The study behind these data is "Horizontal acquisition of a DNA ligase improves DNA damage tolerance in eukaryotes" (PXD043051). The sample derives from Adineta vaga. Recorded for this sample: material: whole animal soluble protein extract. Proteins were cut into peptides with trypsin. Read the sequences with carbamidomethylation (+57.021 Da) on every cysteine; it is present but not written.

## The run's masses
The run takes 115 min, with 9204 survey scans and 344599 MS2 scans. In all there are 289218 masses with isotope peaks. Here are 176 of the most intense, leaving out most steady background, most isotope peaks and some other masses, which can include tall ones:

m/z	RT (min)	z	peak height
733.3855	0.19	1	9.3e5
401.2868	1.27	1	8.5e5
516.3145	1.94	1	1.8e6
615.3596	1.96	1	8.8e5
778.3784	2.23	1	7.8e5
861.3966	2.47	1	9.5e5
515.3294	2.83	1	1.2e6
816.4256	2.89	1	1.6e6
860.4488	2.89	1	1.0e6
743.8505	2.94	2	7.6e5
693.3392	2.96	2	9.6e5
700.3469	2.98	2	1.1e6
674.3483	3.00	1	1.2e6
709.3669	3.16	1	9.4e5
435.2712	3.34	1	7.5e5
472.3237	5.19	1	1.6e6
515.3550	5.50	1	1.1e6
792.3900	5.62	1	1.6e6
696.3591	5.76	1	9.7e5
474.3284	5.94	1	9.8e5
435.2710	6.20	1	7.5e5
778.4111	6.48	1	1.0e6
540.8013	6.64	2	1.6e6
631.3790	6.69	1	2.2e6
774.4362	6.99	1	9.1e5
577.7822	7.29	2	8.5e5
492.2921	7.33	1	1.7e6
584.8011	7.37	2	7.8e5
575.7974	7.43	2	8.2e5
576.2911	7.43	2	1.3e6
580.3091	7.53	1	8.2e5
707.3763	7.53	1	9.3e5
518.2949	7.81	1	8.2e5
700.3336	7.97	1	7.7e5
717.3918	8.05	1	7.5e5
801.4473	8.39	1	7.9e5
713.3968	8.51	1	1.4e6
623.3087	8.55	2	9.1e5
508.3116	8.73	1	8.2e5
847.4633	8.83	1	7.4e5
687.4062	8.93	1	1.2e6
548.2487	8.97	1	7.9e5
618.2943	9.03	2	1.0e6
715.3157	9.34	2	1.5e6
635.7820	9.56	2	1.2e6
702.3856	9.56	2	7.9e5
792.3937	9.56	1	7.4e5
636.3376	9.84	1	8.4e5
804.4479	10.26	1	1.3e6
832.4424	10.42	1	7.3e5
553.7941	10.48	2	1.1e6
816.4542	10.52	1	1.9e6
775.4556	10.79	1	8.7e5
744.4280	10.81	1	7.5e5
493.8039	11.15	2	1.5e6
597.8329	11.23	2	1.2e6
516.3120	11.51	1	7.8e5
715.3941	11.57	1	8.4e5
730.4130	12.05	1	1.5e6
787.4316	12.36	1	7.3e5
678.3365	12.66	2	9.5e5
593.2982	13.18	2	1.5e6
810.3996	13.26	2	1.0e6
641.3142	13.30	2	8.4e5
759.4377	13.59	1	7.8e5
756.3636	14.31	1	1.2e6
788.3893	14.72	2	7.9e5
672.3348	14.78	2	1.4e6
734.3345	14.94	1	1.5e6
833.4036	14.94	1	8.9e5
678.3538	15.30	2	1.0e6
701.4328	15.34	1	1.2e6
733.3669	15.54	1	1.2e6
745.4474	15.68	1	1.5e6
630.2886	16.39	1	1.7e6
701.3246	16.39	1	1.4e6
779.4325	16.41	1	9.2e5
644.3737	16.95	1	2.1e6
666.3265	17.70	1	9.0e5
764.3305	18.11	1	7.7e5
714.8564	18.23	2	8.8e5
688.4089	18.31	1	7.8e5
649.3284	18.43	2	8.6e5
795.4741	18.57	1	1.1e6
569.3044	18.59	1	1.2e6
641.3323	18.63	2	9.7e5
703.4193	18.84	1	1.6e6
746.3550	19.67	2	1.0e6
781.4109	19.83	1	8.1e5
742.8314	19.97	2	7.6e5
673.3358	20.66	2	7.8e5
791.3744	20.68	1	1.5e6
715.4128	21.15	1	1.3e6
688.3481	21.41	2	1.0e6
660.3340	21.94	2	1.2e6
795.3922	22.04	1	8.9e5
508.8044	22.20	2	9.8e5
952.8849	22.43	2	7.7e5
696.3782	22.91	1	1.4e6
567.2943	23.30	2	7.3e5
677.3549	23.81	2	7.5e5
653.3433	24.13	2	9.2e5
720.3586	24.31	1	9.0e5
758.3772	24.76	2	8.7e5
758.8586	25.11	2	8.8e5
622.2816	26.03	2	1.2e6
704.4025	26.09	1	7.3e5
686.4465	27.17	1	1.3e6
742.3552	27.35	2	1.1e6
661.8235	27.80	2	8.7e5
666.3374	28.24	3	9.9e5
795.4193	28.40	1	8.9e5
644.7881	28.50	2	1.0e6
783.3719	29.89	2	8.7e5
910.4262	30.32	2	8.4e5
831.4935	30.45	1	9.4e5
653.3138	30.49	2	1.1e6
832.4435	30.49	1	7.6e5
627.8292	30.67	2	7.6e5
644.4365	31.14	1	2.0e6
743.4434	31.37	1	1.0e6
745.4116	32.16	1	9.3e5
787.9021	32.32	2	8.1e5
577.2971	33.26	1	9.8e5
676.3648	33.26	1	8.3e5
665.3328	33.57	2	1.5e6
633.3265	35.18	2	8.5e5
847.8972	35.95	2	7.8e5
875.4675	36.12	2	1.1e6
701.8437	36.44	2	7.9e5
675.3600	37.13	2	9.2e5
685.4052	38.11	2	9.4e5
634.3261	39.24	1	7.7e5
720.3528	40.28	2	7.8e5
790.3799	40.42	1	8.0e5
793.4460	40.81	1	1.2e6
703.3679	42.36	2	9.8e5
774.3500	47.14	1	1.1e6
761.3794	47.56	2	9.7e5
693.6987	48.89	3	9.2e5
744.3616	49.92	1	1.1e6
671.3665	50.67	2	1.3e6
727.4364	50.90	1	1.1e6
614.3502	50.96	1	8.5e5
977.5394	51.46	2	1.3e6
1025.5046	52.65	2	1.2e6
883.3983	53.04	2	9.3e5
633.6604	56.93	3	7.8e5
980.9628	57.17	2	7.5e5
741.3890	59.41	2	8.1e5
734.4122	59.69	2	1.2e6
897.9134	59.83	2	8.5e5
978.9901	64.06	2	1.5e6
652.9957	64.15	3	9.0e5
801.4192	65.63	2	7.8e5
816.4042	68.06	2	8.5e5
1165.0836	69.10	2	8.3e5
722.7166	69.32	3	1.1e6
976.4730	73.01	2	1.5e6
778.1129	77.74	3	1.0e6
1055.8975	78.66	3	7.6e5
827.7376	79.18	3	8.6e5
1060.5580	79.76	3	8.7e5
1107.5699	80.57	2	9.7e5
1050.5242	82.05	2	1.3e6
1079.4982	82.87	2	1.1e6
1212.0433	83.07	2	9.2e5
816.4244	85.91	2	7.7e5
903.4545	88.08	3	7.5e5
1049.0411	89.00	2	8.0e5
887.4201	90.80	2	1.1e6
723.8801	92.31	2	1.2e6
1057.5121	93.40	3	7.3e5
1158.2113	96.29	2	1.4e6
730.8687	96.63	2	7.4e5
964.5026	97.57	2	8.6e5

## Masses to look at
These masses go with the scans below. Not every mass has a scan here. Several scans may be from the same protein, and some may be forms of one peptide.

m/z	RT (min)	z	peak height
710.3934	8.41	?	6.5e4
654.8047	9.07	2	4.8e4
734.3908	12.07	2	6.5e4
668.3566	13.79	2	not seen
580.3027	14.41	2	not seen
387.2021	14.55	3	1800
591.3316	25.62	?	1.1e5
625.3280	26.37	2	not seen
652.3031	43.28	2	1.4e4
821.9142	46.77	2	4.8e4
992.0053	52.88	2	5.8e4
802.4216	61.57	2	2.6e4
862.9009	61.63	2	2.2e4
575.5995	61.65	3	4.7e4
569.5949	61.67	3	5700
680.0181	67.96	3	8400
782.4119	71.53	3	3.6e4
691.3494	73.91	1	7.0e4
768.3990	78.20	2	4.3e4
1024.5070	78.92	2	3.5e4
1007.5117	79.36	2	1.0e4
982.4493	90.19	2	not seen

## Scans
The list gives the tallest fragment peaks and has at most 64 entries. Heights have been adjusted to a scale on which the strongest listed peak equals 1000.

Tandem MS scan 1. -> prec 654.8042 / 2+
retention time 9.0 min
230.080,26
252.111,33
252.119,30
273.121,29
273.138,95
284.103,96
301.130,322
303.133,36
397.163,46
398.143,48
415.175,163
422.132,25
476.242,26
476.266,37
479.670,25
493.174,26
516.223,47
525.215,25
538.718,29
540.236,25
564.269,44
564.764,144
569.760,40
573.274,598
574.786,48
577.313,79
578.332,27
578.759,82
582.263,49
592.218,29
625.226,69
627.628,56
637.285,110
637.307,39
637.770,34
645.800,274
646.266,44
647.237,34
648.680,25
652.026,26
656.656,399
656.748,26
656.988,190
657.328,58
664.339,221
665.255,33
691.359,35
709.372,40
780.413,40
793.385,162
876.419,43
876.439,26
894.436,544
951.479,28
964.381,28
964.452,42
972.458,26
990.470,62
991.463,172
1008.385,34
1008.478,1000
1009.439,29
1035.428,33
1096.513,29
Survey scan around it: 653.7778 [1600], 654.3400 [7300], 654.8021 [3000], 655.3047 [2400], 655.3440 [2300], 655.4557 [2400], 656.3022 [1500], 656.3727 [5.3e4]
Candidate: YHNTESTMAVR
Posterior probability: 99%
What each peak is:
230.080,26 ?
252.111,33 internal HN
252.119,30 ?
273.121,29 ?
273.138,95 a2
284.103,96 ?
301.130,322 b2
303.133,36 ?
397.163,46 b3-H2O
398.143,48 b3-NH3
415.175,163 b3
422.132,25 ?
476.242,26 ?
476.266,37 y4
479.670,25 ?
493.174,26 ?
516.223,47 b4
525.215,25 ?
538.718,29 ?
540.236,25 ?
564.269,44 y10-H2O 2+
564.764,144 y10-NH3 2+
569.760,40 ?
573.274,598 y10 2+
574.786,48 ?
577.313,79 y5
578.332,27 ?
578.759,82 ?
582.263,49 ?
592.218,29 ?
625.226,69 ?
627.628,56 ?
637.285,110 ?
637.307,39 ?
637.770,34 ?
645.800,274 precursor-H2O 2+
646.266,44 ?
647.237,34 ?
648.680,25 ?
652.026,26 ?
656.656,399 ?
656.748,26 ?
656.988,190 ?
657.328,58 ?
664.339,221 y6
665.255,33 ?
691.359,35 ?
709.372,40 ?
780.413,40 ?
793.385,162 y7
876.419,43 y8-H2O
876.439,26 ?
894.436,544 y8
951.479,28 ?
964.381,28 b8
964.452,42 ?
972.458,26 ?
990.470,62 y9-H2O
991.463,172 y9-NH3
1008.385,34 ?
1008.478,1000 y9
1009.439,29 ?
1035.428,33 b9
1096.513,29 ?

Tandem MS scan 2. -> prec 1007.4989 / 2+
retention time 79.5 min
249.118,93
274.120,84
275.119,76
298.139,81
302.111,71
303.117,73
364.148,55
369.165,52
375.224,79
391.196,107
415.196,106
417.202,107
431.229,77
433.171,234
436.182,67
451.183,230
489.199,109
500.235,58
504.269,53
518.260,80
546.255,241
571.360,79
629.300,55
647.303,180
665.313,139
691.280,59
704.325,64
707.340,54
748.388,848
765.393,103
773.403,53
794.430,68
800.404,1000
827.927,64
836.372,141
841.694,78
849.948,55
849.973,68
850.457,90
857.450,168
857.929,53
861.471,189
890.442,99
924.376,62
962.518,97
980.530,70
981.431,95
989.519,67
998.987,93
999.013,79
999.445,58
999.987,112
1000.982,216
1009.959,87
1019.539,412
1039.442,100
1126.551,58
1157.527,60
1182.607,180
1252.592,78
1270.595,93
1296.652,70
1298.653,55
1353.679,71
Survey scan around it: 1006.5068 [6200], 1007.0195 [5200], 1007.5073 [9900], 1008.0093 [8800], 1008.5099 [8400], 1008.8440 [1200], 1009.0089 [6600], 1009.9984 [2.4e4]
Candidate: unidentified

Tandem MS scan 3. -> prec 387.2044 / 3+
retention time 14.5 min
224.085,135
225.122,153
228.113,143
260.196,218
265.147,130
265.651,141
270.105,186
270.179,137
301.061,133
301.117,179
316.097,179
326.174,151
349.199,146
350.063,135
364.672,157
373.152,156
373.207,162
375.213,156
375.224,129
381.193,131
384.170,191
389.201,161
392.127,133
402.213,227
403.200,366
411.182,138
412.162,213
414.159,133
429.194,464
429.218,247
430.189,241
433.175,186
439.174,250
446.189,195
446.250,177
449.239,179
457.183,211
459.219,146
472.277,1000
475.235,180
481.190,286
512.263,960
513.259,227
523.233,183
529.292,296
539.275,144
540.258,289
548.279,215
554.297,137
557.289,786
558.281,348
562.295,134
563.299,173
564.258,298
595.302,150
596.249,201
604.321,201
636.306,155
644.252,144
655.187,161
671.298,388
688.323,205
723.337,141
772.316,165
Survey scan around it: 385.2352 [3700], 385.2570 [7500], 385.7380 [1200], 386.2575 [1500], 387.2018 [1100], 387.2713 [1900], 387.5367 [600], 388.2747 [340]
Candidate: KQYHMPDLK
Posterior probability: 85%
What each peak is:
224.085,135 ?
225.122,153 ?
228.113,143 ?
260.196,218 y2
265.147,130 ?
265.651,141 ?
270.105,186 ?
270.179,137 ?
301.061,133 ?
301.117,179 ?
316.097,179 ?
326.174,151 internal PDL
349.199,146 ?
350.063,135 ?
364.672,157 ?
373.152,156 ?
373.207,162 ?
375.213,156 ?
375.224,129 y3
381.193,131 ?
384.170,191 ?
389.201,161 ?
392.127,133 ?
402.213,227 b3-H2O
403.200,366 b3-NH3
411.182,138 ?
412.162,213 ?
414.159,133 ?
429.194,464 ?
429.218,247 ?
430.189,241 ?
433.175,186 ?
439.174,250 ?
446.189,195 ?
446.250,177 ?
449.239,179 ?
457.183,211 ?
459.219,146 ?
472.277,1000 y4
475.235,180 ?
481.190,286 internal HMPD
512.263,960 ?
513.259,227 ?
523.233,183 ?
529.292,296 a4
539.275,144 b4-H2O
540.258,289 b4-NH3
548.279,215 ?
554.297,137 ?
557.289,786 b4
558.281,348 ?
562.295,134 ?
563.299,173 ?
564.258,298 ?
595.302,150 ?
596.249,201 ?
604.321,201 ?
636.306,155 ?
644.252,144 ?
655.187,161 ?
671.298,388 b5-NH3
688.323,205 b5
723.337,141 ?
772.316,165 ?

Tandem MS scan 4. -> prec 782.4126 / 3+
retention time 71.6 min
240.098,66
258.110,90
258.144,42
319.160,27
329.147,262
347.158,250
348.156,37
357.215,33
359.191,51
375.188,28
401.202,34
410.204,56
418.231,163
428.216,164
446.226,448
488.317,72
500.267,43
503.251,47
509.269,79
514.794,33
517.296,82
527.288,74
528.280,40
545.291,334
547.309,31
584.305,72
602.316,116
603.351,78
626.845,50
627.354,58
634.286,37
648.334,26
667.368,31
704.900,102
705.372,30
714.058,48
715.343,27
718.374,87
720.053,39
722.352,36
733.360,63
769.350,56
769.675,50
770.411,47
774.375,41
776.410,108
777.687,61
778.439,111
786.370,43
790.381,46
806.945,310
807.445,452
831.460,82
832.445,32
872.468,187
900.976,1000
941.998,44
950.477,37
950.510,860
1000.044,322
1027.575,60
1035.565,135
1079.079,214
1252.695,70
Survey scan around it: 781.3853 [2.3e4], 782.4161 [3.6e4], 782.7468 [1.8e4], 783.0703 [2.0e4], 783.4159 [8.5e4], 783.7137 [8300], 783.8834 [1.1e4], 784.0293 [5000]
Candidate: STAAVVGM(+15.99)GFRPQPLIDDSLVR
Posterior probability: 90%
What each peak is:
240.098,66 ?
258.110,90 ?
258.144,42 ?
319.160,27 ?
329.147,262 ?
347.158,250 ?
348.156,37 ?
357.215,33 ?
359.191,51 ?
375.188,28 ?
401.202,34 ?
410.204,56 ?
418.231,163 ?
428.216,164 ?
446.226,448 ?
488.317,72 ?
500.267,43 ?
503.251,47 ?
509.269,79 ?
514.794,33 ?
517.296,82 ?
527.288,74 ?
528.280,40 ?
545.291,334 ?
547.309,31 ?
584.305,72 ?
602.316,116 ?
603.351,78 ?
626.845,50 y11 2+
627.354,58 ?
634.286,37 ?
648.334,26 ?
667.368,31 ?
704.900,102 y12 2+
705.372,30 ?
714.058,48 ?
715.343,27 b8-H2O
718.374,87 ?
720.053,39 ?
722.352,36 ?
733.360,63 b8
769.350,56 ?
769.675,50 ?
770.411,47 ?
774.375,41 ?
776.410,108 precursor-H2O 3+
777.687,61 ?
778.439,111 y13 2+
786.370,43 ?
790.381,46 b9
806.945,310 y14 2+
807.445,452 y14 2+ 13C
831.460,82 ?
832.445,32 ?
872.468,187 ?
900.976,1000 ?
941.998,44 ?
950.477,37 ?
950.510,860 ?
1000.044,322 ?
1027.575,60 y9
1035.565,135 ?
1079.079,214 y20 2+
1252.695,70 y11

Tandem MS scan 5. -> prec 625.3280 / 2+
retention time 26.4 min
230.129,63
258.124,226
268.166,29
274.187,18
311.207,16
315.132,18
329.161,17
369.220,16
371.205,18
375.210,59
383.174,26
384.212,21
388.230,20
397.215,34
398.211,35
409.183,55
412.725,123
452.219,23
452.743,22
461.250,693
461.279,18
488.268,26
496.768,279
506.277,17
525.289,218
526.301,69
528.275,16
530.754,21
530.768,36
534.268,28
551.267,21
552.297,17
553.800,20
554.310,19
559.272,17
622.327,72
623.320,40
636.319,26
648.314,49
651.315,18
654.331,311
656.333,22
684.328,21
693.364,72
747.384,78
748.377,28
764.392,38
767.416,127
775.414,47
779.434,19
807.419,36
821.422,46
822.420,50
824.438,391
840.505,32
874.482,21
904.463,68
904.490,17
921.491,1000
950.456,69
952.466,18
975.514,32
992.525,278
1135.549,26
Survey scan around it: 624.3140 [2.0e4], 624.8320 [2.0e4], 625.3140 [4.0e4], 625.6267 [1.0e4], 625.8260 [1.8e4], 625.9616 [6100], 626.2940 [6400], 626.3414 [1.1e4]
Candidate: AWAPGIEHNVR
Posterior probability: 99%
What each peak is:
230.129,63 a2
258.124,226 b2
268.166,29 internal PGI
274.187,18 y2
311.207,16 ?
315.132,18 ?
329.161,17 b3
369.220,16 ?
371.205,18 y3-NH3
375.210,59 y6-H2O 2+
383.174,26 ?
384.212,21 y6 2+
388.230,20 y3
397.215,34 ?
398.211,35 ?
409.183,55 ?
412.725,123 y7 2+
452.219,23 ?
452.743,22 ?
461.250,693 y8 2+
461.279,18 ?
488.268,26 ?
496.768,279 y9 2+
506.277,17 ?
525.289,218 y4
526.301,69 ?
528.275,16 ?
530.754,21 ?
530.768,36 ?
534.268,28 internal PGIEH
551.267,21 ?
552.297,17 ?
553.800,20 ?
554.310,19 ?
559.272,17 ?
622.327,72 ?
623.320,40 ?
636.319,26 y5-H2O
648.314,49 internal PGIEHN
651.315,18 ?
654.331,311 y5
656.333,22 ?
684.328,21 ?
693.364,72 ?
747.384,78 ?
748.377,28 ?
764.392,38 ?
767.416,127 y6
775.414,47 ?
779.434,19 ?
807.419,36 y7-NH3
821.422,46 ?
822.420,50 ?
824.438,391 y7
840.505,32 ?
874.482,21 ?
904.463,68 y8-NH3
904.490,17 ?
921.491,1000 y8
950.456,69 ?
952.466,18 ?
975.514,32 ?
992.525,278 y9
1135.549,26 ?
Probably co-isolated: LGQEGAAAVASM(+15.99)K, charge 2, m/z 624.82; its peaks: 452.219 y4, 622.327 y6, 693.364 y7, 821.422 y9, 950.456 y10, 1135.549 y12

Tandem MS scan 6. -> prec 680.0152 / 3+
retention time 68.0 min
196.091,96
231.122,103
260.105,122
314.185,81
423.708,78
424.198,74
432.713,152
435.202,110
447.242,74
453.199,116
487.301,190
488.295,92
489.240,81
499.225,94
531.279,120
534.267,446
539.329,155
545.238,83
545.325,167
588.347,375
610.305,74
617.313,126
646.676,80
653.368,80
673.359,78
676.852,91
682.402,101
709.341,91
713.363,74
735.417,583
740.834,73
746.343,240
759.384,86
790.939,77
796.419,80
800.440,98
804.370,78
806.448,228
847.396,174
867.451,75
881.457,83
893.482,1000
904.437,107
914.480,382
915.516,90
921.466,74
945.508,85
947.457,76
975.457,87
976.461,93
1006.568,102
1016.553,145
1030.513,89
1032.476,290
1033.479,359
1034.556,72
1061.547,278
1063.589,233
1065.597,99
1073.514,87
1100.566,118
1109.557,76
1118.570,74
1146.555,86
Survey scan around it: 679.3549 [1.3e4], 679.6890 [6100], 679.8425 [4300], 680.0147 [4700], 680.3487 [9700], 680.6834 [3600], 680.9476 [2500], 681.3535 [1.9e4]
Candidate: DYRVPDTQGISAFTALQR
Posterior probability: 99%
What each peak is:
196.091,96 ?
231.122,103 ?
260.105,122 ?
314.185,81 ?
423.708,78 ?
424.198,74 b7 2+
432.713,152 ?
435.202,110 b3
447.242,74 y8 2+
453.199,116 ?
487.301,190 y4
488.295,92 ?
489.240,81 ?
499.225,94 ?
531.279,120 ?
534.267,446 b4
539.329,155 ?
545.238,83 ?
545.325,167 ?
588.347,375 y5
610.305,74 ?
617.313,126 ?
646.676,80 ?
653.368,80 ?
673.359,78 ?
676.852,91 ?
682.402,101 ?
709.341,91 ?
713.363,74 ?
735.417,583 y6
740.834,73 ?
746.343,240 b6
759.384,86 ?
790.939,77 ?
796.419,80 ?
800.440,98 ?
804.370,78 ?
806.448,228 y7
847.396,174 b7
867.451,75 ?
881.457,83 ?
893.482,1000 y8
904.437,107 ?
914.480,382 ?
915.516,90 ?
921.466,74 ?
945.508,85 ?
947.457,76 a8
975.457,87 b8
976.461,93 b8 13C
1006.568,102 y9
1016.553,145 ?
1030.513,89 ?
1032.476,290 b9
1033.479,359 b9 13C
1034.556,72 ?
1061.547,278 ?
1063.589,233 y10
1065.597,99 ?
1073.514,87 ?
1100.566,118 ?
1109.557,76 ?
1118.570,74 ?
1146.555,86 ?

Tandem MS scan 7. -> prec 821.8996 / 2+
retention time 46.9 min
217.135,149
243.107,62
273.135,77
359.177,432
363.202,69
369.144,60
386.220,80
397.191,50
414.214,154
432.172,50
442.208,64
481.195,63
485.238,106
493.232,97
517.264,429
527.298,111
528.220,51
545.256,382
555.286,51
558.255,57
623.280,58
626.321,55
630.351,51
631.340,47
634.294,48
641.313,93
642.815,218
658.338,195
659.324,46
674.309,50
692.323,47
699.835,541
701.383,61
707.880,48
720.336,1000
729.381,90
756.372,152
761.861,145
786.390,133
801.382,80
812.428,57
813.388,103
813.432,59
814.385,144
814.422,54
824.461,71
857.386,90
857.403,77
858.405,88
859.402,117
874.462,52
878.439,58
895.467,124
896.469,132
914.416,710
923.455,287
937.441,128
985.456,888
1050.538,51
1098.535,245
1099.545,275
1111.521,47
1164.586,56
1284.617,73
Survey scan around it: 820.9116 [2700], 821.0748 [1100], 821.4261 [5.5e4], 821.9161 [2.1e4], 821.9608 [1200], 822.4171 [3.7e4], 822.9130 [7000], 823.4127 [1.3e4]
Candidate: MINWIAGHPEMSTR
Posterior probability: 99%
What each peak is:
217.135,149 a2
243.107,62 ?
273.135,77 ?
359.177,432 b3
363.202,69 y3
369.144,60 ?
386.220,80 ?
397.191,50 ?
414.214,154 internal INW
432.172,50 ?
442.208,64 ?
481.195,63 ?
485.238,106 ?
493.232,97 y9 2+
517.264,429 a4
527.298,111 internal INWI
528.220,51 b4-NH3
545.256,382 b4
555.286,51 ?
558.255,57 ?
623.280,58 y5
626.321,55 ?
630.351,51 ?
631.340,47 ?
634.294,48 y11-NH3 2+
641.313,93 b5-NH3
642.815,218 y11 2+
658.338,195 b5
659.324,46 ?
674.309,50 ?
692.323,47 ?
699.835,541 y12 2+
701.383,61 a6
707.880,48 ?
720.336,1000 y6
729.381,90 b6
756.372,152 y13 2+
761.861,145 ?
786.390,133 b7
801.382,80 ?
812.428,57 ?
813.388,103 precursor-NH3 2+
813.432,59 ?
814.385,144 ?
814.422,54 ?
824.461,71 ?
857.386,90 y7
857.403,77 ?
858.405,88 ?
859.402,117 ?
874.462,52 ?
878.439,58 ?
895.467,124 a8
896.469,132 a8 13C
914.416,710 y8
923.455,287 b8
937.441,128 ?
985.456,888 y9
1050.538,51 ?
1098.535,245 y10
1099.545,275 y10 13C
1111.521,47 ?
1164.586,56 ?
1284.617,73 y11

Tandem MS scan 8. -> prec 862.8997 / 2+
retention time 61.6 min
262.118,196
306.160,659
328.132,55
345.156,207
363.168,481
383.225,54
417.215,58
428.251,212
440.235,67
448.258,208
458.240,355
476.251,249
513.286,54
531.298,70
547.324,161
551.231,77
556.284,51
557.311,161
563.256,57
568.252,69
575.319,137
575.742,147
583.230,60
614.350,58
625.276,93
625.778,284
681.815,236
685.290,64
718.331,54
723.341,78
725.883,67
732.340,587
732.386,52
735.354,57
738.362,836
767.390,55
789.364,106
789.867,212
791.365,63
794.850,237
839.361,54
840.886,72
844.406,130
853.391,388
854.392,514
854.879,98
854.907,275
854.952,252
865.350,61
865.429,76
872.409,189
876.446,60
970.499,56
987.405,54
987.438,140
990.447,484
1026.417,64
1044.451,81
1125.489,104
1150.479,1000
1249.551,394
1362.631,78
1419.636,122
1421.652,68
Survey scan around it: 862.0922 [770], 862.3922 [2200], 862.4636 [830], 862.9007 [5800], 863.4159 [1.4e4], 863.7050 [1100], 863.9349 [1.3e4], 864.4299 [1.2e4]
Candidate: FNTLVCHDGLFDMR
Posterior probability: 99%
What each peak is:
262.118,196 b2
306.160,659 y2
328.132,55 ?
345.156,207 b3-H2O
363.168,481 b3
383.225,54 ?
417.215,58 ?
428.251,212 internal NTLV
440.235,67 ?
448.258,208 a4
458.240,355 b4-H2O
476.251,249 b4
513.286,54 ?
531.298,70 ?
547.324,161 a5
551.231,77 y4-NH3
556.284,51 ?
557.311,161 b5-H2O
563.256,57 ?
568.252,69 y4
575.319,137 b5
575.742,147 y9 2+
583.230,60 ?
614.350,58 ?
625.276,93 y10 2+
625.778,284 ?
681.815,236 y11 2+
685.290,64 ?
718.331,54 ?
723.341,78 y12-H2O 2+
725.883,67 ?
732.340,587 y12 2+
732.386,52 ?
735.354,57 b6
738.362,836 y6
767.390,55 ?
789.364,106 y13 2+
789.867,212 ?
791.365,63 ?
794.850,237 ?
839.361,54 ?
840.886,72 ?
844.406,130 ?
853.391,388 y7
854.392,514 precursor-NH3 2+
854.879,98 ?
854.907,275 ?
854.952,252 ?
865.350,61 ?
865.429,76 ?
872.409,189 b7
876.446,60 ?
970.499,56 ?
987.405,54 ?
987.438,140 b8
990.447,484 y8
1026.417,64 ?
1044.451,81 b9
1125.489,104 ?
1150.479,1000 y9
1249.551,394 y10
1362.631,78 y11
1419.636,122 b12
1421.652,68 ?

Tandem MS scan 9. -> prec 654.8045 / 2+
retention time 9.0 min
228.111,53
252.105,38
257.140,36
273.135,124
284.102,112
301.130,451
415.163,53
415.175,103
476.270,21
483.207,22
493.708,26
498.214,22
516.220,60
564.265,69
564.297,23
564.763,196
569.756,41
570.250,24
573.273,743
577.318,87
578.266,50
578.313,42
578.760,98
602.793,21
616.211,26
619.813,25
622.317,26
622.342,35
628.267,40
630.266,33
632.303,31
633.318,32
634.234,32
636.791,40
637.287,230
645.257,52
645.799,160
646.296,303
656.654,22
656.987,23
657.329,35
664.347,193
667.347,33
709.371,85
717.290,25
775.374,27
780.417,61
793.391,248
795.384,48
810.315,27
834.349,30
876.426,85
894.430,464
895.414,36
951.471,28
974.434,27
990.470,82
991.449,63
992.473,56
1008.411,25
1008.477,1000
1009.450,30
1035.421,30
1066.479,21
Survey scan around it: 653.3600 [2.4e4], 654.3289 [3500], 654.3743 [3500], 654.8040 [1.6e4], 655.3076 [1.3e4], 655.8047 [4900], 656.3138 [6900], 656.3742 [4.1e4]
Same precursor as scan 1 and at about the same time. Shared peaks include that scan's b9, y4, y5, y6, y7, y8, y9 and y10 2+.
Candidate: YHNTESTMAVR
Posterior probability: 99%
What each peak is:
228.111,53 ?
252.105,38 ?
257.140,36 ?
273.135,124 a2
284.102,112 ?
301.130,451 b2
415.163,53 ?
415.175,103 b3
476.270,21 y4
483.207,22 ?
493.708,26 ?
498.214,22 b4-H2O
516.220,60 b4
564.265,69 y10-H2O 2+
564.297,23 ?
564.763,196 y10-NH3 2+
569.756,41 ?
570.250,24 ?
573.273,743 y10 2+
577.318,87 y5
578.266,50 ?
578.313,42 ?
578.760,98 ?
602.793,21 ?
616.211,26 ?
619.813,25 ?
622.317,26 ?
622.342,35 ?
628.267,40 ?
630.266,33 ?
632.303,31 ?
633.318,32 ?
634.234,32 ?
636.791,40 ?
637.287,230 ?
645.257,52 b5
645.799,160 precursor-H2O 2+
646.296,303 precursor-NH3 2+
656.654,22 ?
656.987,23 ?
657.329,35 ?
664.347,193 y6
667.347,33 ?
709.371,85 ?
717.290,25 ?
775.374,27 y7-H2O
780.417,61 ?
793.391,248 y7
795.384,48 ?
810.315,27 ?
834.349,30 ?
876.426,85 y8-H2O
894.430,464 y8
895.414,36 ?
951.471,28 ?
974.434,27 ?
990.470,82 y9-H2O
991.449,63 y9-NH3
992.473,56 ?
1008.411,25 ?
1008.477,1000 y9
1009.450,30 ?
1035.421,30 b9
1066.479,21 ?

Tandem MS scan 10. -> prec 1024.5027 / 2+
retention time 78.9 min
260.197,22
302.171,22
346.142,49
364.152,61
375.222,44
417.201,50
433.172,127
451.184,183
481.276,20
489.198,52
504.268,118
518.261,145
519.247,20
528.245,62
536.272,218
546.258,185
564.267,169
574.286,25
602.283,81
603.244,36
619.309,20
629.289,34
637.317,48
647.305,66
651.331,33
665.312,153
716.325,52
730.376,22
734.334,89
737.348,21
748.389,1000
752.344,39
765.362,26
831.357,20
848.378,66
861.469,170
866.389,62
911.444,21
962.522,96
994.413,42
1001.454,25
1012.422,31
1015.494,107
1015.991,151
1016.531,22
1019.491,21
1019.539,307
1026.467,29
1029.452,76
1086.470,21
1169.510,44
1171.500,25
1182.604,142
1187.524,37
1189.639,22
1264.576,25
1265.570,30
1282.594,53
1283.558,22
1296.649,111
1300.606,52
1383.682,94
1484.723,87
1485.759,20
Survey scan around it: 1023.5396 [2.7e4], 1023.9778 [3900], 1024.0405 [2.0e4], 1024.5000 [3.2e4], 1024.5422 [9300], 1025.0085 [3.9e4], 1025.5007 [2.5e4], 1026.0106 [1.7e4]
Candidate: not identified

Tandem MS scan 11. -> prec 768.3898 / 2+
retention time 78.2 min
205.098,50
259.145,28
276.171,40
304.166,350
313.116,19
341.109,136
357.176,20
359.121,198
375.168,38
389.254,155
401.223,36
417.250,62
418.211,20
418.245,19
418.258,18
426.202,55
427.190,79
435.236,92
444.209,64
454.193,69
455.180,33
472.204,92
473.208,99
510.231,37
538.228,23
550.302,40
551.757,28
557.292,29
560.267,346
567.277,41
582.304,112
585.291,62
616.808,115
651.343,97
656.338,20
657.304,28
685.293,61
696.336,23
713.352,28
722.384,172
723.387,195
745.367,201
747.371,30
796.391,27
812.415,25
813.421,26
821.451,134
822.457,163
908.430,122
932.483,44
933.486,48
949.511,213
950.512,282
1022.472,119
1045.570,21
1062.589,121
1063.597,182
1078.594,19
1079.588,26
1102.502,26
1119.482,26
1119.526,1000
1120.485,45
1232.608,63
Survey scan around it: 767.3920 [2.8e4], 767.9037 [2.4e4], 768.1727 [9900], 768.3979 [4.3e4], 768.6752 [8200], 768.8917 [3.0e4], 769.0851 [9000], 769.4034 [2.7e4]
Candidate: FGVIPNYYFPYR
Posterior probability: 99%
What each peak is:
205.098,50 b2
259.145,28 ?
276.171,40 a3
304.166,350 b3
313.116,19 ?
341.109,136 ?
357.176,20 ?
359.121,198 ?
375.168,38 internal PNY
389.254,155 a4
401.223,36 ?
417.250,62 b4
418.211,20 y3-NH3
418.245,19 ?
418.258,18 ?
426.202,55 ?
427.190,79 ?
435.236,92 y3
444.209,64 ?
454.193,69 ?
455.180,33 ?
472.204,92 ?
473.208,99 ?
510.231,37 ?
538.228,23 internal PNYY
550.302,40 ?
551.757,28 y8-NH3 2+
557.292,29 ?
560.267,346 y8 2+
567.277,41 ?
582.304,112 y4
585.291,62 ?
616.808,115 y9 2+
651.343,97 ?
656.338,20 ?
657.304,28 ?
685.293,61 internal PNYYF
696.336,23 ?
713.352,28 ?
722.384,172 ?
723.387,195 ?
745.367,201 y5
747.371,30 ?
796.391,27 ?
812.415,25 ?
813.421,26 ?
821.451,134 ?
822.457,163 ?
908.430,122 y6
932.483,44 ?
933.486,48 ?
949.511,213 ?
950.512,282 ?
1022.472,119 y7
1045.570,21 ?
1062.589,121 ?
1063.597,182 ?
1078.594,19 ?
1079.588,26 ?
1102.502,26 y8-NH3
1119.482,26 ?
1119.526,1000 y8
1120.485,45 ?
1232.608,63 y9

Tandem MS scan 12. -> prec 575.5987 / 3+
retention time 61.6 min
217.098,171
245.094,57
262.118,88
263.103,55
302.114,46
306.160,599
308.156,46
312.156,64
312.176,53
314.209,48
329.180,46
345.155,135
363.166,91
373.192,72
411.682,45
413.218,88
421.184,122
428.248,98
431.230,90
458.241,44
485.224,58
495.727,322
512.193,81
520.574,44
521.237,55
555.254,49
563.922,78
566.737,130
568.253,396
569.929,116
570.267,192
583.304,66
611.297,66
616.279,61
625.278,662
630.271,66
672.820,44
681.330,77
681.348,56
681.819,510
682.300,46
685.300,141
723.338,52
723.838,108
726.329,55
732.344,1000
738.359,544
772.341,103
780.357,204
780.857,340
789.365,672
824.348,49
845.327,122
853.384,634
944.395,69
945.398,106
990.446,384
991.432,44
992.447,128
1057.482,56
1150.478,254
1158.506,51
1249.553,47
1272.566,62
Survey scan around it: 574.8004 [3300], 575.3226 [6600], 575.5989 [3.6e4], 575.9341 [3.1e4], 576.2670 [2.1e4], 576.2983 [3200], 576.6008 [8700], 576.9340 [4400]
Same neutral mass as scan 8, in a different charge state and at about the same time. Shared peaks include that scan's y7, y8, y9, y10, y10 2+, y11 2+, y12 2+ and y13 2+.
Candidate: FNTLVCHDGLFDMR
Posterior probability: 99%
What each peak is:
217.098,171 ?
245.094,57 b2-NH3
262.118,88 b2
263.103,55 internal FD
302.114,46 ?
306.160,599 y2
308.156,46 ?
312.156,64 ?
312.176,53 ?
314.209,48 internal TLV
329.180,46 internal NTL
345.155,135 b3-H2O
363.166,91 b3
373.192,72 internal LVC
411.682,45 ?
413.218,88 ?
421.184,122 y3
428.248,98 internal NTLV
431.230,90 ?
458.241,44 b4-H2O
485.224,58 b8-H2O 2+
495.727,322 y8 2+
512.193,81 internal VCHD
520.574,44 ?
521.237,55 ?
555.254,49 ?
563.922,78 ?
566.737,130 y9-H2O 2+
568.253,396 y4
569.929,116 precursor-NH3 3+
570.267,192 b10-H2O 2+
583.304,66 ?
611.297,66 ?
616.279,61 y10-H2O 2+
625.278,662 y10 2+
630.271,66 ?
672.820,44 y11-H2O 2+
681.330,77 y5
681.348,56 ?
681.819,510 y11 2+
682.300,46 ?
685.300,141 ?
723.338,52 y12-H2O 2+
723.838,108 y12-NH3 2+
726.329,55 ?
732.344,1000 y12 2+
738.359,544 y6
772.341,103 ?
780.357,204 y13-H2O 2+
780.857,340 y13-NH3 2+
789.365,672 y13 2+
824.348,49 ?
845.327,122 ?
853.384,634 y7
944.395,69 ?
945.398,106 ?
990.446,384 y8
991.432,44 ?
992.447,128 ?
1057.482,56 ?
1150.478,254 y9
1158.506,51 ?
1249.553,47 y10
1272.566,62 ?

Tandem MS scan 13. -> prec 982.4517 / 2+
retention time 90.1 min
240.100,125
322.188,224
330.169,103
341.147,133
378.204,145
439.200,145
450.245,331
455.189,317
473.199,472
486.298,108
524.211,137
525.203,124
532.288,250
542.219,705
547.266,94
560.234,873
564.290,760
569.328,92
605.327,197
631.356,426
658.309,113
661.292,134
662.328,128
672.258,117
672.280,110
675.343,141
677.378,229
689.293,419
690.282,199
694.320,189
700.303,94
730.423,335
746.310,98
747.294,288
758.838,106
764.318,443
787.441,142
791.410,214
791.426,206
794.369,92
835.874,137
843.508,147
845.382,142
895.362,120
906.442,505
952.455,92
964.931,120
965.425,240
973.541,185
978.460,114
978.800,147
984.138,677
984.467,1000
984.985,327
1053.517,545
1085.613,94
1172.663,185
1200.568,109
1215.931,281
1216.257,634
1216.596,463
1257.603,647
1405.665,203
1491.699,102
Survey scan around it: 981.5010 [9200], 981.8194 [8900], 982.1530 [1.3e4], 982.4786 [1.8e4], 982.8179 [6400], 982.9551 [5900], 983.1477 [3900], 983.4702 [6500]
Candidate: (+42.01)-SQTNSFGFFDNINQFR
Posterior probability: 99%
What each peak is:
240.100,125 b2-H2O
322.188,224 y2
330.169,103 ?
341.147,133 b3-H2O
378.204,145 ?
439.200,145 internal SFGF
450.245,331 y3
455.189,317 b4-H2O
473.199,472 b4
486.298,108 ?
524.211,137 internal FFDN
525.203,124 ?
532.288,250 ?
542.219,705 b5-H2O
547.266,94 y4-NH3
560.234,873 b5
564.290,760 y4
569.328,92 ?
605.327,197 ?
631.356,426 ?
658.309,113 ?
661.292,134 ?
662.328,128 ?
672.258,117 ?
672.280,110 ?
675.343,141 ?
677.378,229 y5
689.293,419 b6-H2O
690.282,199 b6-NH3
694.320,189 y11-NH3 2+
700.303,94 ?
730.423,335 ?
746.310,98 b7-H2O
747.294,288 b7-NH3
758.838,106 ?
764.318,443 b7
787.441,142 ?
791.410,214 y6
791.426,206 ?
794.369,92 y13-H2O 2+
835.874,137 ?
843.508,147 ?
845.382,142 y14-NH3 2+
895.362,120 ?
906.442,505 y7
952.455,92 ?
964.931,120 ?
965.425,240 ?
973.541,185 ?
978.460,114 ?
978.800,147 ?
984.138,677 ?
984.467,1000 ?
984.985,327 ?
1053.517,545 y8
1085.613,94 ?
1172.663,185 ?
1200.568,109 y9
1215.931,281 ?
1216.257,634 ?
1216.596,463 ?
1257.603,647 y10
1405.665,203 ?
1491.699,102 y12

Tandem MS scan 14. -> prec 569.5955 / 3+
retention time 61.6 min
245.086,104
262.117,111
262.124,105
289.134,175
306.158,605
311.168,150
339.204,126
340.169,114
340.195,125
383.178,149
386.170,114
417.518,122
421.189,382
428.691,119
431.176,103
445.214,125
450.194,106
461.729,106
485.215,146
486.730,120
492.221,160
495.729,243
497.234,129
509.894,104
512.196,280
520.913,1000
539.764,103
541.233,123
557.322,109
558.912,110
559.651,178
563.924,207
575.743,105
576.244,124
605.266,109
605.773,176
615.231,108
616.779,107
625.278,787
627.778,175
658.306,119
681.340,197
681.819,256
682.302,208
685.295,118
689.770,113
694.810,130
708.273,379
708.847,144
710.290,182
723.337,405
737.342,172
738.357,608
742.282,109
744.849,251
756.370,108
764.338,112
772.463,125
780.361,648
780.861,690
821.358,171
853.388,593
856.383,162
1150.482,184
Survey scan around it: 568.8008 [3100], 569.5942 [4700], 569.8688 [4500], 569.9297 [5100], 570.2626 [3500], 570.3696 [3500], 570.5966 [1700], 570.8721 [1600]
Against scan 12, this peptide measures about 18.01 Da lighter. The peaks in common include that scan's y3, y5, y6, y7, y8 2+, y9, y10 2+ and y11 2+. Shifted by that mass, divided by the ion's charge: that scan's y12 2+ to 723.337, y13 2+ to 780.361.
Candidate: FNT(-18.01)LVCHDGLFDMR
Posterior probability: 90%
What each peak is:
245.086,104 ?
262.117,111 b2
262.124,105 ?
289.134,175 y2-NH3
306.158,605 y2
311.168,150 ?
339.204,126 ?
340.169,114 ?
340.195,125 ?
383.178,149 ?
386.170,114 ?
417.518,122 ?
421.189,382 y3
428.691,119 ?
431.176,103 ?
445.214,125 ?
450.194,106 ?
461.729,106 ?
485.215,146 b8 2+
486.730,120 ?
492.221,160 ?
495.729,243 y8 2+
497.234,129 ?
509.894,104 ?
512.196,280 internal VCHD
520.913,1000 ?
539.764,103 ?
541.233,123 ?
557.322,109 ?
558.912,110 ?
559.651,178 ?
563.924,207 precursor-NH3 3+
575.743,105 y9 2+
576.244,124 y9 2+ 13C
605.266,109 ?
605.773,176 ?
615.231,108 ?
616.779,107 ?
625.278,787 y10 2+
627.778,175 ?
658.306,119 ?
681.340,197 y5
681.819,256 y11 2+
682.302,208 ?
685.295,118 ?
689.770,113 ?
694.810,130 ?
708.273,379 ?
708.847,144 ?
710.290,182 ?
723.337,405 y12 2+
737.342,172 ?
738.357,608 y6
742.282,109 ?
744.849,251 ?
756.370,108 ?
764.338,112 ?
772.463,125 ?
780.361,648 y13 2+
780.861,690 y13 2+ 13C
821.358,171 ?
853.388,593 y7
856.383,162 ?
1150.482,184 y9

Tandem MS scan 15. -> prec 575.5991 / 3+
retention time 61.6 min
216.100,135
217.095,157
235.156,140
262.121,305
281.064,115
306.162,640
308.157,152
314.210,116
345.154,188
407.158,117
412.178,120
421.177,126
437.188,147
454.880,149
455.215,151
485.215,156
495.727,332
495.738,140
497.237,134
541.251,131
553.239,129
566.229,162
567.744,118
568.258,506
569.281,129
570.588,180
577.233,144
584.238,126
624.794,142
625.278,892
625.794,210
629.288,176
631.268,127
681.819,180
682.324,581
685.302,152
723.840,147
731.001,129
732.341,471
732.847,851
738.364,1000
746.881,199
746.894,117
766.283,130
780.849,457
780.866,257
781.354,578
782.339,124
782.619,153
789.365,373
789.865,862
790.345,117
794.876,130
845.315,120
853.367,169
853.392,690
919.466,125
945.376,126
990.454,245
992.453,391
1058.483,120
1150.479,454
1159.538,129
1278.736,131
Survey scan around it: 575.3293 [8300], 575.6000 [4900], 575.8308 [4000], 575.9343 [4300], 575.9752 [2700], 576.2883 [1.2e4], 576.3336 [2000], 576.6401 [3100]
The same precursor as scan 12 and at about the same time. Shared peaks include scan 12's y7, y8, y8 2+, y9, y10 2+, y11 2+, y12 2+ and y13 2+.
Candidate: FNTLVCHDGLFDMR
Posterior probability: 99%
What each peak is:
216.100,135 internal NT
217.095,157 ?
235.156,140 ?
262.121,305 b2
281.064,115 ?
306.162,640 y2
308.157,152 ?
314.210,116 internal TLV
345.154,188 b3-H2O
407.158,117 ?
412.178,120 ?
421.177,126 ?
437.188,147 ?
454.880,149 y11 3+
455.215,151 y11 3+ 13C
485.215,156 b8-H2O 2+
495.727,332 y8 2+
495.738,140 ?
497.237,134 ?
541.251,131 ?
553.239,129 ?
566.229,162 ?
567.744,118 ?
568.258,506 y4
569.281,129 ?
570.588,180 ?
577.233,144 ?
584.238,126 ?
624.794,142 ?
625.278,892 y10 2+
625.794,210 ?
629.288,176 ?
631.268,127 ?
681.819,180 y11 2+
682.324,581 ?
685.302,152 ?
723.840,147 y12-NH3 2+
731.001,129 ?
732.341,471 y12 2+
732.847,851 ?
738.364,1000 y6
746.881,199 ?
746.894,117 ?
766.283,130 ?
780.849,457 y13-NH3 2+
780.866,257 ?
781.354,578 y13-NH3 2+ 13C
782.339,124 ?
782.619,153 ?
789.365,373 y13 2+
789.865,862 ?
790.345,117 ?
794.876,130 ?
845.315,120 ?
853.367,169 ?
853.392,690 y7
919.466,125 ?
945.376,126 ?
990.454,245 y8
992.453,391 ?
1058.483,120 ?
1150.479,454 y9
1159.538,129 ?
1278.736,131 ?

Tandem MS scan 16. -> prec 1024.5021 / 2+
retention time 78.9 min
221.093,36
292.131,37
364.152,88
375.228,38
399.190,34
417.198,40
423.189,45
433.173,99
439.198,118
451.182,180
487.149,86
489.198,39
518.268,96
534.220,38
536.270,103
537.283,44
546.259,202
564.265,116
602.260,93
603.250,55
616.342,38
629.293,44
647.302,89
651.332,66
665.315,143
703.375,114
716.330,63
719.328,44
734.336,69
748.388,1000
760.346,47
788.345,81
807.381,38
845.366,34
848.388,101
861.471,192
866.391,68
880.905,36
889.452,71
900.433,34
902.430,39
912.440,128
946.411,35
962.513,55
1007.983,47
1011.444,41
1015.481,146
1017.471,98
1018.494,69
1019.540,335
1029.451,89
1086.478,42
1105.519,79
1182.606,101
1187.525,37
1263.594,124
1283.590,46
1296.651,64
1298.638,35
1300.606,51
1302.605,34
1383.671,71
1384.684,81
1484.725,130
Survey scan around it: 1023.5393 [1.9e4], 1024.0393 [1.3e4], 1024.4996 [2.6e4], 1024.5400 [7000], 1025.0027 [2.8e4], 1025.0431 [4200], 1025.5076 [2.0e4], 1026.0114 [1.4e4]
Candidate: unassigned

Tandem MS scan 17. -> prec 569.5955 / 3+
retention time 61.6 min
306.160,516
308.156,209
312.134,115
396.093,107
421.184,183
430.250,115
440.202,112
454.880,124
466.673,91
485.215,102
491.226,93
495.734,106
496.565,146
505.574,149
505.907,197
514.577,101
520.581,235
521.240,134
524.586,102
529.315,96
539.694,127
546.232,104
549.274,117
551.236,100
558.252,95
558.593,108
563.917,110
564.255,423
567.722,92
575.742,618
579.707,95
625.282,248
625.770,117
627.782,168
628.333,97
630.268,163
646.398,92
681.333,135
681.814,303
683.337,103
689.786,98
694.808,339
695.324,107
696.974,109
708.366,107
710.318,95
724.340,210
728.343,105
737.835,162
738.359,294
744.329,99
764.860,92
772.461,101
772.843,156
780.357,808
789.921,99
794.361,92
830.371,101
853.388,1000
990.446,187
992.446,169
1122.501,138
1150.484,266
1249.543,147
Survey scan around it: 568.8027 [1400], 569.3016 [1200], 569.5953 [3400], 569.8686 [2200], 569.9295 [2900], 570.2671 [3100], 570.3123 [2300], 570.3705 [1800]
The same precursor as scan 14 and at about the same time. Shared peaks include scan 14's y5, y6, y7, y9, y9 2+, y10 2+, y11 2+ and y13 2+.
Candidate: FNT(-18.01)LVCHDGLFDMR
Posterior probability: 85%
What each peak is:
306.160,516 y2
308.156,209 ?
312.134,115 ?
396.093,107 ?
421.184,183 y3
430.250,115 ?
440.202,112 ?
454.880,124 y11 3+
466.673,91 ?
485.215,102 b8 2+
491.226,93 ?
495.734,106 ?
496.565,146 ?
505.574,149 ?
505.907,197 ?
514.577,101 ?
520.581,235 ?
521.240,134 ?
524.586,102 ?
529.315,96 ?
539.694,127 ?
546.232,104 ?
549.274,117 ?
551.236,100 ?
558.252,95 ?
558.593,108 ?
563.917,110 precursor-NH3 3+
564.255,423 ?
567.722,92 ?
575.742,618 y9 2+
579.707,95 ?
625.282,248 y10 2+
625.770,117 ?
627.782,168 ?
628.333,97 ?
630.268,163 ?
646.398,92 ?
681.333,135 y5
681.814,303 y11 2+
683.337,103 ?
689.786,98 ?
694.808,339 ?
695.324,107 ?
696.974,109 ?
708.366,107 ?
710.318,95 ?
724.340,210 ?
728.343,105 ?
737.835,162 ?
738.359,294 y6
744.329,99 ?
764.860,92 ?
772.461,101 ?
772.843,156 ?
780.357,808 y13 2+
789.921,99 ?
794.361,92 ?
830.371,101 ?
853.388,1000 y7
990.446,187 y8
992.446,169 ?
1122.501,138 b10-NH3
1150.484,266 y9
1249.543,147 y10

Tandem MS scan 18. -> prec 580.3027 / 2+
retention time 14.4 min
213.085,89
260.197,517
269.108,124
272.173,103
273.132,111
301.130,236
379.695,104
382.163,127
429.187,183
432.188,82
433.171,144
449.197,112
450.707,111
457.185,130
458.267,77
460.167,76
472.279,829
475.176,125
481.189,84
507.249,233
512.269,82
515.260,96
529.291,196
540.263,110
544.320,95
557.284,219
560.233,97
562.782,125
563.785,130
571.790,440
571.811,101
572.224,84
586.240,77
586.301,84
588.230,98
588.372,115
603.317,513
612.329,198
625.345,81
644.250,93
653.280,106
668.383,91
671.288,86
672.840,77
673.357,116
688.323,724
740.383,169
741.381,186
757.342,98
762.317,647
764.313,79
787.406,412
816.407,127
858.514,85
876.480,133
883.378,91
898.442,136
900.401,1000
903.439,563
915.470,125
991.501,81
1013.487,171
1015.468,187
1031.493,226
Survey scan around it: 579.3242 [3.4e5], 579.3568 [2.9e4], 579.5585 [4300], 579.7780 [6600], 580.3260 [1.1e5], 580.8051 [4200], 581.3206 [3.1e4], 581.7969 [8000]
The same neutral mass as scan 3, at another charge and at about the same time. Recurring here: that scan's b4, b5, y2 and y4.
Candidate: KQYHMPDLK
Posterior probability: 99%
What each peak is:
213.085,89 internal PD
260.197,517 y2
269.108,124 internal HM
272.173,103 ?
273.132,111 ?
301.130,236 internal YH
379.695,104 ?
382.163,127 ?
429.187,183 internal QYH
432.188,82 ?
433.171,144 ?
449.197,112 ?
450.707,111 b7 2+
457.185,130 ?
458.267,77 ?
460.167,76 ?
472.279,829 y4
475.176,125 ?
481.189,84 internal HMPD
507.249,233 b8 2+
512.269,82 ?
515.260,96 ?
529.291,196 a4
540.263,110 b4-NH3
544.320,95 ?
557.284,219 b4
560.233,97 internal QYHM
562.782,125 ?
563.785,130 ?
571.790,440 precursor-NH3 2+
571.811,101 ?
572.224,84 ?
586.240,77 ?
586.301,84 ?
588.230,98 ?
588.372,115 ?
603.317,513 y5
612.329,198 ?
625.345,81 ?
644.250,93 ?
653.280,106 ?
668.383,91 ?
671.288,86 ?
672.840,77 ?
673.357,116 ?
688.323,724 b5
740.383,169 y6
741.381,186 ?
757.342,98 ?
762.317,647 ?
764.313,79 ?
787.406,412 ?
816.407,127 ?
858.514,85 ?
876.480,133 ?
883.378,91 b7-NH3
898.442,136 ?
900.401,1000 b7
903.439,563 y7
915.470,125 ?
991.501,81 ?
1013.487,171 b8
1015.468,187 ?
1031.493,226 y8

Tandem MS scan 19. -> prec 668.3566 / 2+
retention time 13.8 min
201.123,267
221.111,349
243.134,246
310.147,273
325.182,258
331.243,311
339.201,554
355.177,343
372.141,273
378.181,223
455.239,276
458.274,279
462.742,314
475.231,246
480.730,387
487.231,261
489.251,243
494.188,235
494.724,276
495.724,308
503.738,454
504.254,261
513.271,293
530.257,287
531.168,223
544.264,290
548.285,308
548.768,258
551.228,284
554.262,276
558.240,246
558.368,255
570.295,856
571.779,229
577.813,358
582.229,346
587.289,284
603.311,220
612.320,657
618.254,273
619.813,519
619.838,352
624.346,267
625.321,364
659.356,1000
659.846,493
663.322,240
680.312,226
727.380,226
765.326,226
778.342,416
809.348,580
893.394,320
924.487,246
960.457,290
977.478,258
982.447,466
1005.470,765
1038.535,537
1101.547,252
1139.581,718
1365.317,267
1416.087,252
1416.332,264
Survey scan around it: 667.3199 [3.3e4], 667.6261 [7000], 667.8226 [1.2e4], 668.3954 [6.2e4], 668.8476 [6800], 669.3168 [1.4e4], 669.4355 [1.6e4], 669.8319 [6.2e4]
Candidate: PVTNHNDNLLAK
Posterior probability: 99%
What each peak is:
201.123,267 y2-NH3
221.111,349 ?
243.134,246 ?
310.147,273 ?
325.182,258 ?
331.243,311 ?
339.201,554 ?
355.177,343 ?
372.141,273 ?
378.181,223 ?
455.239,276 ?
458.274,279 ?
462.742,314 y8 2+
475.231,246 ?
480.730,387 ?
487.231,261 ?
489.251,243 ?
494.188,235 ?
494.724,276 b9-NH3 2+
495.724,308 ?
503.738,454 ?
504.254,261 ?
513.271,293 ?
530.257,287 ?
531.168,223 ?
544.264,290 ?
548.285,308 ?
548.768,258 ?
551.228,284 ?
554.262,276 ?
558.240,246 ?
558.368,255 y5
570.295,856 y10 2+
571.779,229 ?
577.813,358 ?
582.229,346 ?
587.289,284 ?
603.311,220 ?
612.320,657 ?
618.254,273 ?
619.813,519 ?
619.838,352 y11 2+
624.346,267 ?
625.321,364 ?
659.356,1000 precursor-H2O 2+
659.846,493 precursor-NH3 2+
663.322,240 b6
680.312,226 ?
727.380,226 ?
765.326,226 ?
778.342,416 b7
809.348,580 ?
893.394,320 ?
924.487,246 y8
960.457,290 ?
977.478,258 a9
982.447,466 ?
1005.470,765 b9
1038.535,537 y9
1101.547,252 b10-NH3
1139.581,718 y10
1365.317,267 ?
1416.087,252 ?
1416.332,264 ?

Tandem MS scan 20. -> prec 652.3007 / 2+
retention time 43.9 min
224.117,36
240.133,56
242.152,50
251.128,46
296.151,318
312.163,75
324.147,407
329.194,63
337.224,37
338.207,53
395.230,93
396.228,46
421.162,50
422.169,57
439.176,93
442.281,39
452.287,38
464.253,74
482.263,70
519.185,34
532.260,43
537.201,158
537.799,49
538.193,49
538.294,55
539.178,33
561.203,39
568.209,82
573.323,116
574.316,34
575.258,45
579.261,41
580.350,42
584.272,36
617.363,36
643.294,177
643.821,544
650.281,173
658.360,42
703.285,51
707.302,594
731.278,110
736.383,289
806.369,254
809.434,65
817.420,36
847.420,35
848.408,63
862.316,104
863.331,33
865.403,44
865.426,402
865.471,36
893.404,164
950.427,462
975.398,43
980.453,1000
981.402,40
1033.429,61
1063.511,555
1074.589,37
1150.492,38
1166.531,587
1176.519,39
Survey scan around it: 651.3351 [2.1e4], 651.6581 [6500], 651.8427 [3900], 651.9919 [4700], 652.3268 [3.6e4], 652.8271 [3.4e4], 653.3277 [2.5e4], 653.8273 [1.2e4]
Candidate: HWDEYMLGPR
Posterior probability: 99%
What each peak is:
224.117,36 ?
240.133,56 ?
242.152,50 ?
251.128,46 ?
296.151,318 a2
312.163,75 y3-NH3
324.147,407 b2
329.194,63 y3
337.224,37 ?
338.207,53 ?
395.230,93 ?
396.228,46 ?
421.162,50 b3-H2O
422.169,57 ?
439.176,93 b3
442.281,39 y4
452.287,38 ?
464.253,74 ?
482.263,70 ?
519.185,34 ?
532.260,43 ?
537.201,158 ?
537.799,49 ?
538.193,49 ?
538.294,55 ?
539.178,33 internal DEYM
561.203,39 ?
568.209,82 b4
573.323,116 y5
574.316,34 ?
575.258,45 y9-NH3 2+
579.261,41 ?
580.350,42 ?
584.272,36 ?
617.363,36 ?
643.294,177 precursor-H2O 2+
643.821,544 ?
650.281,173 ?
658.360,42 ?
703.285,51 a5
707.302,594 ?
731.278,110 b5
736.383,289 y6
806.369,254 ?
809.434,65 ?
817.420,36 ?
847.420,35 y7-H2O
848.408,63 y7-NH3
862.316,104 b6
863.331,33 ?
865.403,44 ?
865.426,402 y7
865.471,36 ?
893.404,164 ?
950.427,462 ?
975.398,43 b7
980.453,1000 y8
981.402,40 ?
1033.429,61 ?
1063.511,555 ?
1074.589,37 ?
1150.492,38 ?
1166.531,587 y9
1176.519,39 ?

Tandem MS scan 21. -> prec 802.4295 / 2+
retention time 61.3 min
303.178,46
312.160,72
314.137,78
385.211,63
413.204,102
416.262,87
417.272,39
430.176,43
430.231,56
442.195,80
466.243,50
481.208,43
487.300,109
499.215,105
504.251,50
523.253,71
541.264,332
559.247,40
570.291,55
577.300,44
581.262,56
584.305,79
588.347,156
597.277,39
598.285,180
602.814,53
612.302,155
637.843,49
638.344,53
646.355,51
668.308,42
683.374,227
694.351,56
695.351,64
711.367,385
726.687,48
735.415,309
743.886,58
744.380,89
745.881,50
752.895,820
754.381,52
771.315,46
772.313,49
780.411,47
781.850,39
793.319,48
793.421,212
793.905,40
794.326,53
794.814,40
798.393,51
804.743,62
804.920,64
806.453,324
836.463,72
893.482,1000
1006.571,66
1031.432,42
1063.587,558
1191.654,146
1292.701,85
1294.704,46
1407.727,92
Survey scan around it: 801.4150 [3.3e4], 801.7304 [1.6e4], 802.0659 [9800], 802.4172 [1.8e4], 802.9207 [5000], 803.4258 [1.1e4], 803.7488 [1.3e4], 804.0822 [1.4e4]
Against scan 6, this peptide measures about 434.18 Da lighter. The peaks in common include that scan's y4, y5, y6, y7, y8, y9 and y10. Moved by the same mass: that scan's b6 to 312.160 (b3 here), b9 to 598.285 (b6 here).
Candidate: VPDTQGISAFTALQR
Posterior probability: 99%
What each peak is:
303.178,46 y2
312.160,72 b3
314.137,78 internal PDT
385.211,63 a4
413.204,102 b4
416.262,87 y3
417.272,39 ?
430.176,43 ?
430.231,56 ?
442.195,80 internal PDTQ
466.243,50 ?
481.208,43 ?
487.300,109 y4
499.215,105 internal PDTQG
504.251,50 ?
523.253,71 b5-H2O
541.264,332 b5
559.247,40 ?
570.291,55 a6
577.300,44 ?
581.262,56 b6-NH3
584.305,79 ?
588.347,156 y5
597.277,39 ?
598.285,180 b6
602.814,53 ?
612.302,155 internal PDTQGI
637.843,49 y12-H2O 2+
638.344,53 y12-NH3 2+
646.355,51 ?
668.308,42 ?
683.374,227 a7
694.351,56 b7-NH3
695.351,64 ?
711.367,385 b7
726.687,48 ?
735.415,309 y6
743.886,58 y14-H2O 2+
744.380,89 y14-NH3 2+
745.881,50 ?
752.895,820 y14 2+
754.381,52 ?
771.315,46 ?
772.313,49 ?
780.411,47 ?
781.850,39 ?
793.319,48 ?
793.421,212 precursor-H2O 2+
793.905,40 precursor-NH3 2+
794.326,53 ?
794.814,40 ?
798.393,51 b8
804.743,62 ?
804.920,64 ?
806.453,324 y7
836.463,72 ?
893.482,1000 y8
1006.571,66 y9
1031.432,42 ?
1063.587,558 y10
1191.654,146 y11
1292.701,85 y12
1294.704,46 ?
1407.727,92 y13

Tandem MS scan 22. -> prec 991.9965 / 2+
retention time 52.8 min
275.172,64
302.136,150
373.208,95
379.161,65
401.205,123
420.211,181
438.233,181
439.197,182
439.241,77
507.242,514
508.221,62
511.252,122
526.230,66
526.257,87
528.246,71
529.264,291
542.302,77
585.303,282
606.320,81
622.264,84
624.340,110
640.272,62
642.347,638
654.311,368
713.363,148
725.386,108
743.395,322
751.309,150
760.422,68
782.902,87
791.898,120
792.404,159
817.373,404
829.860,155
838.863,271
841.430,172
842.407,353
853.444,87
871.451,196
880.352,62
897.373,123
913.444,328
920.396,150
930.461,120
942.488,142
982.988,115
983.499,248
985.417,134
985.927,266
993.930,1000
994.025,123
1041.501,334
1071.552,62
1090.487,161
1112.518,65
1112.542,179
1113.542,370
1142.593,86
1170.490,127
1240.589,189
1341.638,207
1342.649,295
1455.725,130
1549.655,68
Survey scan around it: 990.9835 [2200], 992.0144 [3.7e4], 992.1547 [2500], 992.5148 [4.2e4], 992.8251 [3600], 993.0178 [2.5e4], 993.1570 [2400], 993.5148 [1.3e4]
Candidate: none found

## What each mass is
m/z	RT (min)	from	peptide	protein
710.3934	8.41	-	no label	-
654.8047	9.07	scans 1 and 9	YHNTESTMAVR	Hexosyltransferase (A0A813NIZ5)
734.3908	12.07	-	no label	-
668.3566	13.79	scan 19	PVTNHNDNLLAK	Peptidase S9 prolyl oligopeptidase catalytic domain-containing protein (A0A814M060)
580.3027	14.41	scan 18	KQYHMPDLK	a variant or close relative of Peptidase S9 prolyl oligopeptidase catalytic domain-containing protein (A0A814M060)
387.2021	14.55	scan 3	KQYHMPDLK	a variant or close relative of Peptidase S9 prolyl oligopeptidase catalytic domain-containing protein (A0A814M060)
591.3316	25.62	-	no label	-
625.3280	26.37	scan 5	AWAPGIEHNVR	Hexosyltransferase (A0A813NIZ5)
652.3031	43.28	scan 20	HWDEYMLGPR	Peptidase S9 prolyl oligopeptidase catalytic domain-containing protein (A0A814M060)
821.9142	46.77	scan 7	MINWIAGHPEMSTR	Peptidase S9 prolyl oligopeptidase catalytic domain-containing protein (A0A814M060)
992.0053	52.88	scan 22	no label	-
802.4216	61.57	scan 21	VPDTQGISAFTALQR	Peptidase S9 prolyl oligopeptidase catalytic domain-containing protein (A0A814M060)
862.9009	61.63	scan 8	FNTLVCHDGLFDMR	Peptidase S9 prolyl oligopeptidase catalytic domain-containing protein (A0A814M060)
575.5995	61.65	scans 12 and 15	FNTLVCHDGLFDMR	Peptidase S9 prolyl oligopeptidase catalytic domain-containing protein (A0A814M060)
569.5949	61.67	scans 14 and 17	FNT(-18.01)LVCHDGLFDMR	Peptidase S9 prolyl oligopeptidase catalytic domain-containing protein (A0A814M060)
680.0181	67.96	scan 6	DYRVPDTQGISAFTALQR	Peptidase S9 prolyl oligopeptidase catalytic domain-containing protein (A0A814M060)
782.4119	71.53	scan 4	STAAVVGM(+15.99)GFRPQPLIDDSLVR	Hexosyltransferase (A0A813NIZ5)
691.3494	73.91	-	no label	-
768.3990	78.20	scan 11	FGVIPNYYFPYR	Hexosyltransferase (A0A813NIZ5)
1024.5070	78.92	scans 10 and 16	no label	-
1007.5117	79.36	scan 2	no label	-
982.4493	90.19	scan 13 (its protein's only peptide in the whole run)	(+42.01)-SQTNSFGFFDNINQFR	Integral membrane protein (B3G3X3) (rests on one peptide)

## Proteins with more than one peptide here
- Scans 1, 4, 5, 9 and 11: 4 peptides of Hexosyltransferase (EDS130_LOCUS1459, A0A813NIZ5, Adineta ricciae). These scans cover residues 98-130, 279-290 and 319-329 of its 1062 residues.
- Scans 3, 6, 7, 8, 12, 14, 15, 17, 18, 19, 20 and 21: 7 peptides of Peptidase S9 prolyl oligopeptidase catalytic domain-containing protein (EDS130_LOCUS21238, A0A814M060, Adineta ricciae) or of its close relatives.